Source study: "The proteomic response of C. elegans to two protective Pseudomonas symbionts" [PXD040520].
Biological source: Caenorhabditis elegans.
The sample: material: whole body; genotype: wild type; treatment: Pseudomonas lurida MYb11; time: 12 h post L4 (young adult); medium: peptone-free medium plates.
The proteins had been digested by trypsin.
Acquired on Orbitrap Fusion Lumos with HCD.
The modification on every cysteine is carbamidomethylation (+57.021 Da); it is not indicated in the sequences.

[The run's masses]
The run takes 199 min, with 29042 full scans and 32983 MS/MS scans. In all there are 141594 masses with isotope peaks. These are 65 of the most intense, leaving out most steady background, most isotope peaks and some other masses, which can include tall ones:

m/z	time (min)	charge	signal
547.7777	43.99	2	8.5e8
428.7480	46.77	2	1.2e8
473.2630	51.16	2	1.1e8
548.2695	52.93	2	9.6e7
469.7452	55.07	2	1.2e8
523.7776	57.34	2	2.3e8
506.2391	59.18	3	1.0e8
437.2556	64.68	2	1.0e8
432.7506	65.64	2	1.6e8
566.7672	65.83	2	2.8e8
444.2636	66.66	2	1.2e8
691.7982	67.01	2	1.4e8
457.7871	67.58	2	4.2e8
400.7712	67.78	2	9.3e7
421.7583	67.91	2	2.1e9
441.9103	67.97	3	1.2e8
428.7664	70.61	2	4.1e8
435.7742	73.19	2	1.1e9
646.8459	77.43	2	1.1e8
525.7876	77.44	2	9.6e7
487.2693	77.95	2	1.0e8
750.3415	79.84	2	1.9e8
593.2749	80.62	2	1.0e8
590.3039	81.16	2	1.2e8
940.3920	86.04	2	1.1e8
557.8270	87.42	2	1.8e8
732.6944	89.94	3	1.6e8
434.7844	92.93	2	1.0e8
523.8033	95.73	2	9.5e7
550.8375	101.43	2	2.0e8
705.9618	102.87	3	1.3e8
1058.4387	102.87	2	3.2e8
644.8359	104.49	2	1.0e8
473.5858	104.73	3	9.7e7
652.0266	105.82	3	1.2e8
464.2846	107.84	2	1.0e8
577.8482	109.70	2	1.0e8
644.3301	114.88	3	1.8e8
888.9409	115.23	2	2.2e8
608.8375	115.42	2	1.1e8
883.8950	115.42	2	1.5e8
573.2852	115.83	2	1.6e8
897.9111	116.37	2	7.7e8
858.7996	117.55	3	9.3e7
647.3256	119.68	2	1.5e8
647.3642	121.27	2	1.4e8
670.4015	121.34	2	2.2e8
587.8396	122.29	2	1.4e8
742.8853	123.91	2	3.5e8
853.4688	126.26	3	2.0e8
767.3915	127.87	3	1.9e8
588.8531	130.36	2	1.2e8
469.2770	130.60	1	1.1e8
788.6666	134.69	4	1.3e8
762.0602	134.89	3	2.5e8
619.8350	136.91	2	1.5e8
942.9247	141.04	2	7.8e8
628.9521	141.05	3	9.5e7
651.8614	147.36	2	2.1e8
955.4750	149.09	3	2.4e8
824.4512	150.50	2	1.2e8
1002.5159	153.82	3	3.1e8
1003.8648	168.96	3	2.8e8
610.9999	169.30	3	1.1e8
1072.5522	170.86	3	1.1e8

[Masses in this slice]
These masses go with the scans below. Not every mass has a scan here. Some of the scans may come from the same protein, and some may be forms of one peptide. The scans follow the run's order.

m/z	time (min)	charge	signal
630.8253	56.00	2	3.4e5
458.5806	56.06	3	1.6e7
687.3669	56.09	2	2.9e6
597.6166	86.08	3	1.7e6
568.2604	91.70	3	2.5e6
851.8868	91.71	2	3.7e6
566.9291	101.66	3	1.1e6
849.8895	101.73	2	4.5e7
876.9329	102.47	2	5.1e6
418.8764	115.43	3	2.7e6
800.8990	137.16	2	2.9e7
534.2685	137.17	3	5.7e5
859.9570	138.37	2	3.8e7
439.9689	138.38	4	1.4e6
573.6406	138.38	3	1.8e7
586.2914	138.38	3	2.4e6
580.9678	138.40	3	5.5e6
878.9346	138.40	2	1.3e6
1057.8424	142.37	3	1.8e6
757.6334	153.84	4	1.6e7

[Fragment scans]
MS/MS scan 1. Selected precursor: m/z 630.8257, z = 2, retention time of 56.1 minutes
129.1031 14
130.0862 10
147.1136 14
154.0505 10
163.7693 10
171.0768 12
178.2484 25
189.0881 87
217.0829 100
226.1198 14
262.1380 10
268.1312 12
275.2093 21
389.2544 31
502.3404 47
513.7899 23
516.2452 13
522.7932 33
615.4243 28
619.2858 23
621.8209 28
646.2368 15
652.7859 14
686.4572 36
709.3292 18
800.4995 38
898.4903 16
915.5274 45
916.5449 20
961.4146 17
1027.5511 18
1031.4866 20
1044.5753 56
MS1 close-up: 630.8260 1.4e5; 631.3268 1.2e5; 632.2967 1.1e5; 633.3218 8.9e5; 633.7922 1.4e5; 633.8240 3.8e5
Assigned peaks:
147.1136  y1 +K
275.2093  y2 +K
389.2544  y3 +N
502.3404  y4 +L
615.4243  y5 +I
686.4572  y6 +A
800.4995  y7 +N
915.5274  y8 +D
1044.5753  y9 +E
522.7932  y9²⁺
217.0829  b2 +SE
646.2368  b6
129.1031  y1-H2O
130.0862  y1-NH3
898.4903  y8-NH3
1027.5511  y9-NH3
513.7899  y9-H2O²⁺
189.0881  a2
621.8209  precursor-H2O²⁺
Proposed peptide: SEEDNAILNKK [99%]
Protein: Small ribosomal subunit protein eS8 (rps-8, P48156)

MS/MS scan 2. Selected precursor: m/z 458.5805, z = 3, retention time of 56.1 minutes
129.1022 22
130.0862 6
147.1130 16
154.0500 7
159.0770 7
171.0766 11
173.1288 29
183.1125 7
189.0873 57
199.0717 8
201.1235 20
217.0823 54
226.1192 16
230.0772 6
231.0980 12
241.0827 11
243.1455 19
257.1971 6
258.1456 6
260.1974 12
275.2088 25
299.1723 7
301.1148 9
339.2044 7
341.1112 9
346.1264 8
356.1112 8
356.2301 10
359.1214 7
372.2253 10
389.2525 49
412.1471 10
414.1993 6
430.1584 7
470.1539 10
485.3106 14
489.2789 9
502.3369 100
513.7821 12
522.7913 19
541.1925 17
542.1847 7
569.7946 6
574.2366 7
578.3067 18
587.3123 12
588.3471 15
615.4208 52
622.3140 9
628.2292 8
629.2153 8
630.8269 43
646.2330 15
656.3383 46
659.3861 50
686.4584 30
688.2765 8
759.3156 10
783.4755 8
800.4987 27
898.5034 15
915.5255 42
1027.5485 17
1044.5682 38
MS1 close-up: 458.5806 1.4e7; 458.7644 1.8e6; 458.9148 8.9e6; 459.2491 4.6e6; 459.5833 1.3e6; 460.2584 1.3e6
Against scan 1, this peptide measures about 113.08 Da heavier. The peaks in common include scan 1's y3, y4, y5, y6, y7, y8, y9 and y9²⁺. Shifted by that mass: scan 1's b6 to 759.3156 (b7 here).
Assigned peaks:
147.1130  y1 +K
275.2088  y2 +K
389.2525  y3 +N
502.3369  y4 +L
615.4208  y5 +I
686.4584  y6 +A
800.4987  y7 +N
915.5255  y8 +D
1044.5682  y9 +E
522.7913  y9²⁺
587.3123  y10²⁺ +E
630.8269  y11²⁺ +S
201.1235  b2 +LS
574.2366  b5 +EED
688.2765  b6 +N
759.3156  b7 +A
129.1022  y1-H2O
130.0862  y1-NH3
257.1971  y2-H2O
372.2253  y3-NH3
485.3106  y4-NH3
783.4755  y7-NH3
898.5034  y8-NH3
1027.5485  y9-NH3
513.7821  y9-H2O²⁺
578.3067  y10-H2O²⁺
622.3140  y11-NH3²⁺
183.1125  b2-H2O
173.1288  a2
189.0873  SE-CO internal
199.0717  SE-H2O internal
217.0823  SE internal
230.0772  DN internal
243.1455  NK internal
299.1723  NAI internal
301.1148  DNA internal
341.1112  EDN-H2O internal
346.1264  SEE internal
356.2301  LNK internal
359.1214  EDN internal
414.1993  DNAI internal
430.1584  EDNA internal
Proposed peptide: LSEEDNAILNKK [99%]
Protein: Small ribosomal subunit protein eS8 (rps-8, P48156)

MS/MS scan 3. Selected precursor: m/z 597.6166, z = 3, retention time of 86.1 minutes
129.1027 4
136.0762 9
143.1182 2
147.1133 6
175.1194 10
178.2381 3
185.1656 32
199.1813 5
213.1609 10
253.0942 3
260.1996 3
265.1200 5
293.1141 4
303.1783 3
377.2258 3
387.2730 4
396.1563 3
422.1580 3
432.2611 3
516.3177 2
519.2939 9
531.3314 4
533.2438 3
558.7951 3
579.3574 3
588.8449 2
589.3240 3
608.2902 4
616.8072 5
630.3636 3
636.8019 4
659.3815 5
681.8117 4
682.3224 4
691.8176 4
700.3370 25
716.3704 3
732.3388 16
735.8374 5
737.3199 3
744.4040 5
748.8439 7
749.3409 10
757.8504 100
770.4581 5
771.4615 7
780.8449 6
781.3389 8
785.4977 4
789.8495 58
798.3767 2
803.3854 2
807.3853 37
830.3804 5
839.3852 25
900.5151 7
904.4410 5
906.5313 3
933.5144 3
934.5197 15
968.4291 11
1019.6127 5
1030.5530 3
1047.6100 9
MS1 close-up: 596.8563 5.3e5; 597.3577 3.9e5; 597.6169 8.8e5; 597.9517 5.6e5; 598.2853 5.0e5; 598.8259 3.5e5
Assigned peaks: none
Proposed peptide: no reliable match

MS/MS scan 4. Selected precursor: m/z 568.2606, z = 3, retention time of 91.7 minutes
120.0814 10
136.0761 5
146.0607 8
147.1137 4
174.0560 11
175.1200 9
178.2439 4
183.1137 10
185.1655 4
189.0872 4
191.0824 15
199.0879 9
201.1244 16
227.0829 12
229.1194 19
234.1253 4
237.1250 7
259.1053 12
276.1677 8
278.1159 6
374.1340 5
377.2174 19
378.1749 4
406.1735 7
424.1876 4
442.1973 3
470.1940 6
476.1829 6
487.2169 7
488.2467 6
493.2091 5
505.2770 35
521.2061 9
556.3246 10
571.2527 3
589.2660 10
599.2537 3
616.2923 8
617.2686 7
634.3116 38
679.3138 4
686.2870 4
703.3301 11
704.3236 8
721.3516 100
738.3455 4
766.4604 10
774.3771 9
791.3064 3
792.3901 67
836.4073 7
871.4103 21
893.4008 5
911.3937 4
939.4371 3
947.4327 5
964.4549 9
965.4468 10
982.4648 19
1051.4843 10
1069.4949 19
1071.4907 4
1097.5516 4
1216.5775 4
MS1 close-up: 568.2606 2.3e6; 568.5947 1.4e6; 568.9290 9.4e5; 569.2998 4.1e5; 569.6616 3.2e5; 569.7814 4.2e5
Assigned peaks:
175.1200  y1 +R
276.1677  y2 +T
377.2174  y3 +T
505.2770  y4 +Q
721.3516  y6 +SE
792.3901  y7 +A
982.4648  y8 +W[+3.9949]
1069.4949  y9 +S
229.1194  b2 +LD
487.2169  b5 +SGN
911.3937  b8 +FSW[+3.9949]
488.2467  y4-NH3
704.3236  y6-NH3
774.3771  y7-H2O
964.4549  y8-H2O
965.4468  y8-NH3
1051.4843  y9-H2O
470.1940  b5-NH3
201.1244  a2
259.1053  SGN internal
278.1159  SW[+3.9949] internal
374.1340  DSGN internal
406.1735  SGNF internal
120.0814  immonium F
Proposed peptide: LDSGNFSW[+3.9949]ASEQTTR [90%]
Protein: Small ribosomal subunit protein eS8 (rps-8, P48156)

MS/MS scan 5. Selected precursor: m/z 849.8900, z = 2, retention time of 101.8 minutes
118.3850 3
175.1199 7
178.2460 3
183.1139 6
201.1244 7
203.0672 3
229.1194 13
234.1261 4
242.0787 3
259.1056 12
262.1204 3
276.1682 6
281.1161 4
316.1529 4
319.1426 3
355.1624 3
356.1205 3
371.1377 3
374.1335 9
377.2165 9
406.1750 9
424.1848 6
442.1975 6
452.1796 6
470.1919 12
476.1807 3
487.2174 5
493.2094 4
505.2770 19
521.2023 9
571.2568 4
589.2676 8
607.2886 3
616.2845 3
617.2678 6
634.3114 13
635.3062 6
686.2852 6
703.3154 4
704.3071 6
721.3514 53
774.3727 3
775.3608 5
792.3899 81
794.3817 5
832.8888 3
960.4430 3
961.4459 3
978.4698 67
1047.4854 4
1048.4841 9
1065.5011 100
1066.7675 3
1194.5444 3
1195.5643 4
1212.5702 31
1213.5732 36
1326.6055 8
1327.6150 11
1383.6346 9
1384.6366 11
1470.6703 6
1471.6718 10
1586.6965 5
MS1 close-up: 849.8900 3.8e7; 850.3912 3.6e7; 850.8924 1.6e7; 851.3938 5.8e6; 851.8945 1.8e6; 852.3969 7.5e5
Compared with scan 4, this peptide measures about 3.99 Da lighter. Shared peaks include scan 4's b2, b5, y1, y2, y3, y4, y6 and y7. Moved by the same mass: that scan's y8 to 978.4698, y9 to 1065.5011.
Assigned peaks:
175.1199  y1 +R
276.1682  y2 +T
377.2165  y3 +T
505.2770  y4 +Q
721.3514  y6 +SE
792.3899  y7 +A
978.4698  y8 +W
1065.5011  y9 +S
1212.5702  y10 +F
1326.6055  y11 +N
1383.6346  y12 +G
1470.6703  y13 +S
229.1194  b2 +LD
316.1529  b3 +S
487.2174  b5 +GN
774.3727  y7-H2O
775.3608  y7-NH3
961.4459  y8-NH3
1047.4854  y9-H2O
1048.4841  y9-NH3
355.1624  b4-H2O
470.1919  b5-NH3
703.3154  b7-H2O
201.1244  a2
203.0672  DS internal
234.1261  NF-CO internal
259.1056  SGN internal
262.1204  NF internal
319.1426  GNF internal
374.1335  DSGN internal
406.1750  SGNF internal
1213.5732  y10+i
1327.6150  y11+i
1384.6366  y12+i
1471.6718  y13+i
Proposed peptide: LDSGNFSWASEQTTR [99%]
Protein: Small ribosomal subunit protein eS8 (rps-8, P48156)

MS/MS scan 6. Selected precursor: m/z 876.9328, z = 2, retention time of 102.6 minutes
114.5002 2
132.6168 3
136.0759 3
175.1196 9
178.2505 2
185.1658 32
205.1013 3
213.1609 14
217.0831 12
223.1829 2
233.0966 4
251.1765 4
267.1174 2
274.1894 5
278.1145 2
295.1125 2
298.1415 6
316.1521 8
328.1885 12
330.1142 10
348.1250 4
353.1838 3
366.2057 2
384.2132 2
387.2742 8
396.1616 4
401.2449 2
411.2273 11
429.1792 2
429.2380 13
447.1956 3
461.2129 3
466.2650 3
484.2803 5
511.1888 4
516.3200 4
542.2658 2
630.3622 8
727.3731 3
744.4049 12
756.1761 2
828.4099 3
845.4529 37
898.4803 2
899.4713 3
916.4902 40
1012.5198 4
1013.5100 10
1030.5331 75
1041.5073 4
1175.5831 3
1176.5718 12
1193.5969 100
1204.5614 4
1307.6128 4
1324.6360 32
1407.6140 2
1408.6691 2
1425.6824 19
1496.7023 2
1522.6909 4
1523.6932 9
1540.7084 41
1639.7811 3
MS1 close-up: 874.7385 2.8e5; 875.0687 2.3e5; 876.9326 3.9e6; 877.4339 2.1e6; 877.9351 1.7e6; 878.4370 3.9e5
Assigned peaks:
175.1196  y1 +R
274.1894  y2 +V
387.2742  y3 +L
516.3200  y4 +E
630.3622  y5 +N
744.4049  y6 +N
845.4529  y7 +T
916.4902  y8 +A
1030.5331  y9 +N
1193.5969  y10 +Y
1324.6360  y11 +M
1425.6824  y12 +T
1540.7084  y13 +D
1639.7811  y14 +V
213.1609  b2 +IV
328.1885  b3 +D
429.2380  b4 +T
727.3731  y6-NH3
898.4803  y8-H2O
899.4713  y8-NH3
1012.5198  y9-H2O
1013.5100  y9-NH3
1175.5831  y10-H2O
1176.5718  y10-NH3
1307.6128  y11-NH3
1408.6691  y12-NH3
1522.6909  y13-H2O
1523.6932  y13-NH3
411.2273  b4-H2O
542.2658  b5-H2O
185.1658  a2
401.2449  a4
205.1013  TM-CO internal
217.0831  DT internal
233.0966  TM internal
267.1174  MY-CO internal
278.1145  YN internal
295.1125  MY internal
298.1415  VDT-H2O internal
316.1521  VDT internal
330.1142  DTM-H2O internal
348.1250  DTM internal
396.1616  TMY internal
447.1956  VDTM internal
511.1888  DTMY internal
136.0759  immonium Y
Proposed peptide: IVDTMYNATNNELVR [99%]
Protein: Small ribosomal subunit protein eS8 (rps-8, P48156)

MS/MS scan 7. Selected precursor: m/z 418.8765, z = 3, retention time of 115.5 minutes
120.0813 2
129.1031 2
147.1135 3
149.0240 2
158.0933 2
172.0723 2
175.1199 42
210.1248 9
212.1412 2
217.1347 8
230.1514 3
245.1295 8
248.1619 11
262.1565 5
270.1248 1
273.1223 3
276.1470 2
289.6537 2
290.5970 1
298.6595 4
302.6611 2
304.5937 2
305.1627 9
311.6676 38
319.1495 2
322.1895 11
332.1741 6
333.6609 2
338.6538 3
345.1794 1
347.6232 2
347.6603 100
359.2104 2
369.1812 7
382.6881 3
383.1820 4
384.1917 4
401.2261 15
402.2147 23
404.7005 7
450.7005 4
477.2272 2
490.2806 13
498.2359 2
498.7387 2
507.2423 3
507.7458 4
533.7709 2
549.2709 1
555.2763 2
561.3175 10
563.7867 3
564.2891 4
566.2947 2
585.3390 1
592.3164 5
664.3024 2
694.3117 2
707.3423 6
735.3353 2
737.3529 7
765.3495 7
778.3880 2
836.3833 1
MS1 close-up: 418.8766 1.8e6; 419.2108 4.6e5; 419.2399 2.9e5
Assigned peaks:
175.1199  y1 +R
322.1895  y2 +F
210.1248  y3²⁺ +P
490.2806  y4 +A
561.3175  y5 +A
450.7005  y8²⁺ +SVD[+37.9469]
507.2423  y9²⁺ +I
563.7867  y10²⁺ +I
694.3117  b7
765.3495  b8 +A
836.3833  b9 +A
158.0933  y1-NH3
305.1627  y2-NH3
402.2147  y3-NH3
498.2359  y9-H2O²⁺
555.2763  y10-NH3²⁺
737.3529  a8
120.0813  immonium F
498.7387  y9-H2O²⁺+i
507.7458  y9²⁺+i
564.2891  y10²⁺+i
Proposed peptide: GAIISVDAAPFR with a calcium ion in place of two protons (+37.947 Da); the site is not settled [90%]
Protein: Small ribosomal subunit protein eS8 (rps-8, P48156)

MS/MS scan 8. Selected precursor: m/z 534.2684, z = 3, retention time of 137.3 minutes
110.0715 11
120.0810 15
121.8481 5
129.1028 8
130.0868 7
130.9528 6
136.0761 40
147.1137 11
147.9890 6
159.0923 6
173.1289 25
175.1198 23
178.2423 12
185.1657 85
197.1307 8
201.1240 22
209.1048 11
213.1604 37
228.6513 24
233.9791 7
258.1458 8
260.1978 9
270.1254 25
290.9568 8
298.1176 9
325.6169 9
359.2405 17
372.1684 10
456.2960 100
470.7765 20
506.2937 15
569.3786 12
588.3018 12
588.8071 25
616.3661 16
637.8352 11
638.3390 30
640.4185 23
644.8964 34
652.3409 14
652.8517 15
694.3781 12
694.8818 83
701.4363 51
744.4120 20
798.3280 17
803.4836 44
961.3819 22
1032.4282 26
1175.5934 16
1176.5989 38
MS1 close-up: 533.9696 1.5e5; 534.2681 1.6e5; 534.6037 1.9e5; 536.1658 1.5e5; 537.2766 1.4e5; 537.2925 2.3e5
Assigned peaks:
175.1198  y1 +R
359.2405  y3 +LA
456.2960  y4 +P
228.6513  y4²⁺
569.3786  y5 +L
640.4185  y6 +A
803.4836  y7 +Y
470.7765  y8²⁺ +H
506.2937  y9²⁺ +A
652.3409  y11²⁺ +YE
298.1176  b2 +[-17.0265]-QW
798.3280  b6
961.3819  b7 +Y
1032.4282  b8 +A
270.1254  a2
372.1684  AHY internal
110.0715  immonium H
136.0761  immonium Y
159.0923  immonium W
Proposed peptide: [-17.0265]-QWYEAHYALPLAR [99%]
Protein: Small ribosomal subunit protein eS8 (rps-8, P48156)

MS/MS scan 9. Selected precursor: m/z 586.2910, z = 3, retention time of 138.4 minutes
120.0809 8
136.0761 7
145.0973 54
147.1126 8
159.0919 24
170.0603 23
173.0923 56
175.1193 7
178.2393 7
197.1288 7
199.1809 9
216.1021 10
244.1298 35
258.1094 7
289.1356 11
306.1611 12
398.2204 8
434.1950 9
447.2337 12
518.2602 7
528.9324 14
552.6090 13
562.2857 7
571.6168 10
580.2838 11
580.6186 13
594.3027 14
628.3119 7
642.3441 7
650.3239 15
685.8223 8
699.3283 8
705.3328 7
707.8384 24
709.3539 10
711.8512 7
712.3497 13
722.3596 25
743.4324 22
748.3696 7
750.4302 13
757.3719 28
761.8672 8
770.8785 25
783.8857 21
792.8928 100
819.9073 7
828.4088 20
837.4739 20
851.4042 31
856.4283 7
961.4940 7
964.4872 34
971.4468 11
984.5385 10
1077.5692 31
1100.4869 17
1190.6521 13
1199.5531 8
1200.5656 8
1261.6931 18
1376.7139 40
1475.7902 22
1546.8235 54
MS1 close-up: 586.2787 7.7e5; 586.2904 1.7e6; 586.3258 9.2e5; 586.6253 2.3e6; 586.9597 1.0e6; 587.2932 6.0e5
Assigned peaks:
175.1193  y1 +R
447.2337  y4 +NTG
594.3027  y5 +F
722.3596  y6 +Q
851.4042  y7 +E
964.4872  y8 +I
1077.5692  y9 +L
1190.6521  y10 +L
1261.6931  y11 +A
707.8384  y12²⁺ +D[+37.9469]
757.3719  y13²⁺ +V
792.8928  y14²⁺ +A
528.9324  y14³⁺
828.4088  y15²⁺ +A
552.6090  y15³⁺
173.0923  b2 +TA
244.1298  b3 +A
705.3328  y6-NH3
699.3283  y12-NH3²⁺
748.3696  y13-H2O²⁺
783.8857  y14-H2O²⁺
145.0973  a2
580.2838  precursor-H2O³⁺
580.6186  precursor-NH3³⁺
258.1094  EQ internal
518.2602  IEQF internal
120.0809  immonium F
Proposed peptide: TAAVDALLIEQFNTGR with a calcium ion in place of two protons (+37.947 Da) (unlocalised) [90%]
Protein: Small ribosomal subunit protein eS8 (rps-8, P48156)

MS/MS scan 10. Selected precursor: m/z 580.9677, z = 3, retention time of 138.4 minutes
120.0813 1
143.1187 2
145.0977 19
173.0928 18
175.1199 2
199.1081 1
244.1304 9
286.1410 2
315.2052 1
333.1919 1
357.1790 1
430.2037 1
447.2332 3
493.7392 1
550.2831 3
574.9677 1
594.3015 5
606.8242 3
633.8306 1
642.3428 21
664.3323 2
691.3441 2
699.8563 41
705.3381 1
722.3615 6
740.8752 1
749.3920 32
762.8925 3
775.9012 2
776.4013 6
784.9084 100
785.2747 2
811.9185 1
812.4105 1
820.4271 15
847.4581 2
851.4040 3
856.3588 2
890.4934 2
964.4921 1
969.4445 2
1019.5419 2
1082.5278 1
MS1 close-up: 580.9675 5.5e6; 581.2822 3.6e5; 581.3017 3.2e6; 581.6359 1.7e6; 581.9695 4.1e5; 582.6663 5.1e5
Assigned peaks: none
Proposed peptide: no reliable match

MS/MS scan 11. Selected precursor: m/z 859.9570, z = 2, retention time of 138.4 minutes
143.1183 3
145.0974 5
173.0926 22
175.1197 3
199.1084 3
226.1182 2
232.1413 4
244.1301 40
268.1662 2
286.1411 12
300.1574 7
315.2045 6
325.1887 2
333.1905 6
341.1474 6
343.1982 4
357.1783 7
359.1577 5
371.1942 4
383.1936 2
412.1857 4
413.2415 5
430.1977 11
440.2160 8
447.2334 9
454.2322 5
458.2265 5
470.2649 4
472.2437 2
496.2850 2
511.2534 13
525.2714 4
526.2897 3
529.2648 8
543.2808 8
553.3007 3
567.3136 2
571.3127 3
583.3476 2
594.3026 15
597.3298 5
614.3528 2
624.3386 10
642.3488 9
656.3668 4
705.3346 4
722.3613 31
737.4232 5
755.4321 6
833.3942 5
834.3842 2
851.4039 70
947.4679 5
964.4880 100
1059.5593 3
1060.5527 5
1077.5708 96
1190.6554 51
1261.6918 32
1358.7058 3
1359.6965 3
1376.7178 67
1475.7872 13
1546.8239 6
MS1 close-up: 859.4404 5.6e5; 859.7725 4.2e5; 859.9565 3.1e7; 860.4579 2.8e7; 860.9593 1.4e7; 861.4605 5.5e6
Against scan 9, the neutral mass is about 37.95 Da lighter. Recurring here: scan 9's y4, y5, y6, y7, y8, y9, y10 and y11.
Assigned peaks:
175.1197  y1 +R
232.1413  y2 +G
333.1905  y3 +T
447.2334  y4 +N
594.3026  y5 +F
722.3613  y6 +Q
851.4039  y7 +E
964.4880  y8 +I
1077.5708  y9 +L
1190.6554  y10 +L
1261.6918  y11 +A
1376.7178  y12 +D
1475.7872  y13 +V
1546.8239  y14 +A
173.0926  b2 +TA
244.1301  b3 +A
343.1982  b4 +V
458.2265  b5 +D
529.2648  b6 +A
642.3488  b7 +L
755.4321  b8 +L
705.3346  y6-NH3
833.3942  y7-H2O
834.3842  y7-NH3
947.4679  y8-NH3
1059.5593  y9-H2O
1060.5527  y9-NH3
1358.7058  y12-H2O
1359.6965  y12-NH3
226.1182  b3-H2O
325.1887  b4-H2O
440.2160  b5-H2O
511.2534  b6-H2O
624.3386  b7-H2O
737.4232  b8-H2O
145.0974  a2
315.2045  a4
614.3528  a7
286.1411  AVD internal
300.1574  DAL internal
357.1783  AAVD internal
371.1942  IEQ internal
413.2415  DALL internal
Proposed peptide: TAAVDALLIEQFNTGR [99%]
Protein: Small ribosomal subunit protein eS8 (rps-8, P48156)

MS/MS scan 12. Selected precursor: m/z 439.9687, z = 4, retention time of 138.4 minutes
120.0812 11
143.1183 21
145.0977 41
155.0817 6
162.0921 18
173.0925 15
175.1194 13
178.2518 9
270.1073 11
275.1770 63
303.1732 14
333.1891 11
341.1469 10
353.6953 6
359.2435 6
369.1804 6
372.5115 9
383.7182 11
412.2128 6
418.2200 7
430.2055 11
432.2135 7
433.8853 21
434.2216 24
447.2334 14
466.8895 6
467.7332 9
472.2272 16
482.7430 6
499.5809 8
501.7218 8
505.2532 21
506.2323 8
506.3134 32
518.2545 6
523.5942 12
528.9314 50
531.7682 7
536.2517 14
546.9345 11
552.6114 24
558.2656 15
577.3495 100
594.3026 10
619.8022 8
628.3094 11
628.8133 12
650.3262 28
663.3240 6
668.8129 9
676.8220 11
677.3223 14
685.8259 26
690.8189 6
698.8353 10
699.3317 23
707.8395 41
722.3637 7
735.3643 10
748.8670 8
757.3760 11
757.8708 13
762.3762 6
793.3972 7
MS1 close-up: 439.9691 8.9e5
Same neutral mass as scan 9, in a different charge state and at about the same time. A modification may sit on another residue here, which would move the fragments between the two sites. Recurring here: that scan's b2, y1, y4, y5, y6, y12²⁺ and y13²⁺.
Assigned peaks:
175.1194  y1 +R
333.1891  y3 +TG
447.2334  y4 +N
594.3026  y5 +F
722.3637  y6 +Q
501.7218  y8²⁺ +IE[+37.9469]
558.2656  y9²⁺ +L
650.3262  y11²⁺ +AL
707.8395  y12²⁺ +D
757.3760  y13²⁺ +V
173.0925  b2 +TA
430.2055  y4-NH3
698.8353  y12-H2O²⁺
699.3317  y12-NH3²⁺
748.8670  y13-NH3²⁺
155.0817  b2-H2O
145.0977  a2
120.0812  immonium F
757.8708  y13²⁺+i
Proposed peptide: TAAVDALLIEQFNTGR and a calcium ion in place of two protons (+37.947 Da), position not fixed by the fragments [90%]
Protein: Small ribosomal subunit protein eS8 (rps-8, P48156)

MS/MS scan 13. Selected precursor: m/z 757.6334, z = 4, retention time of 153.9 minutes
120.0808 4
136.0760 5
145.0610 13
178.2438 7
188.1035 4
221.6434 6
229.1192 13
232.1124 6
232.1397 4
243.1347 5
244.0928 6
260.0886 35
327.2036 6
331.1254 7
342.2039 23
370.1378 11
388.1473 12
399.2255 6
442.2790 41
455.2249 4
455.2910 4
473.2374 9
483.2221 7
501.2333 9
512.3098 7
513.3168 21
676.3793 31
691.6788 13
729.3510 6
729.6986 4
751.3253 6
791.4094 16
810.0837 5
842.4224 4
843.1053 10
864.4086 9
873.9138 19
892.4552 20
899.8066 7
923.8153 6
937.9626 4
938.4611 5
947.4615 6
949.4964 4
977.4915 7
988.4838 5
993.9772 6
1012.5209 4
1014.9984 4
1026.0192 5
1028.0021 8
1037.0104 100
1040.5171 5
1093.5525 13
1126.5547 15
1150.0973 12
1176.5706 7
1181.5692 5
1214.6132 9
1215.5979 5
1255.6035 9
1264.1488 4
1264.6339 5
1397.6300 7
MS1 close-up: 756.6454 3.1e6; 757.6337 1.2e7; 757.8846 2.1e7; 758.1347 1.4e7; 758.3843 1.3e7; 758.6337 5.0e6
Assigned peaks: none
Proposed peptide: none found

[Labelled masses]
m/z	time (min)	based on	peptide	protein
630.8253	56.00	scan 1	SEEDNAILNKK	rps-8
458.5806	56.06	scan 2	LSEEDNAILNKK	rps-8
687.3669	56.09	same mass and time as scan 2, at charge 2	LSEEDNAILNKK	rps-8
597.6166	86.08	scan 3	unassigned	-
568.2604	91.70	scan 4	LDSGNFSW[+3.9949]ASEQTTR	rps-8
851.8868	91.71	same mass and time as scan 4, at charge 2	LDSGNFSW[+3.9949]ASEQTTR	rps-8
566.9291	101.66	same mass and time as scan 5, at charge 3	LDSGNFSWASEQTTR	rps-8
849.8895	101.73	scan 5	LDSGNFSWASEQTTR	rps-8
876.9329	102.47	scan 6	IVDTMYNATNNELVR	rps-8
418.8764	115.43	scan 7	GAIISVDAAPFR and a calcium ion in place of two protons (+37.947 Da), position not fixed by the fragments	rps-8
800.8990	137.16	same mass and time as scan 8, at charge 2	[-17.0265]-QWYEAHYALPLAR	rps-8
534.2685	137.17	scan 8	[-17.0265]-QWYEAHYALPLAR	rps-8
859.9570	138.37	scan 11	TAAVDALLIEQFNTGR	rps-8
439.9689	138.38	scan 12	TAAVDALLIEQFNTGR plus a calcium ion in place of two protons (+37.947 Da), site not determined	rps-8
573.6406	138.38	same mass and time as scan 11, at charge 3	TAAVDALLIEQFNTGR	rps-8
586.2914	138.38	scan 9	TAAVDALLIEQFNTGR and a calcium ion in place of two protons (+37.947 Da), position not fixed by the fragments	rps-8
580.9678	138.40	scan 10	unassigned	-
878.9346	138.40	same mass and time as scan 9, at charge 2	TAAVDALLIEQFNTGR with a calcium ion in place of two protons (+37.947 Da); the site is not settled	rps-8
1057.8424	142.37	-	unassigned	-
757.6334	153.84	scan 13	unassigned	-

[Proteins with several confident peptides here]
- Scans 1, 2, 4, 5, 6, 7, 8, 9, 11 and 12: 7 peptides of Small ribosomal subunit protein eS8 (rps-8, P48156). These scans cover residues 60-74, 78-92, 99-123, 129-140 and 155-170 of its 208 residues.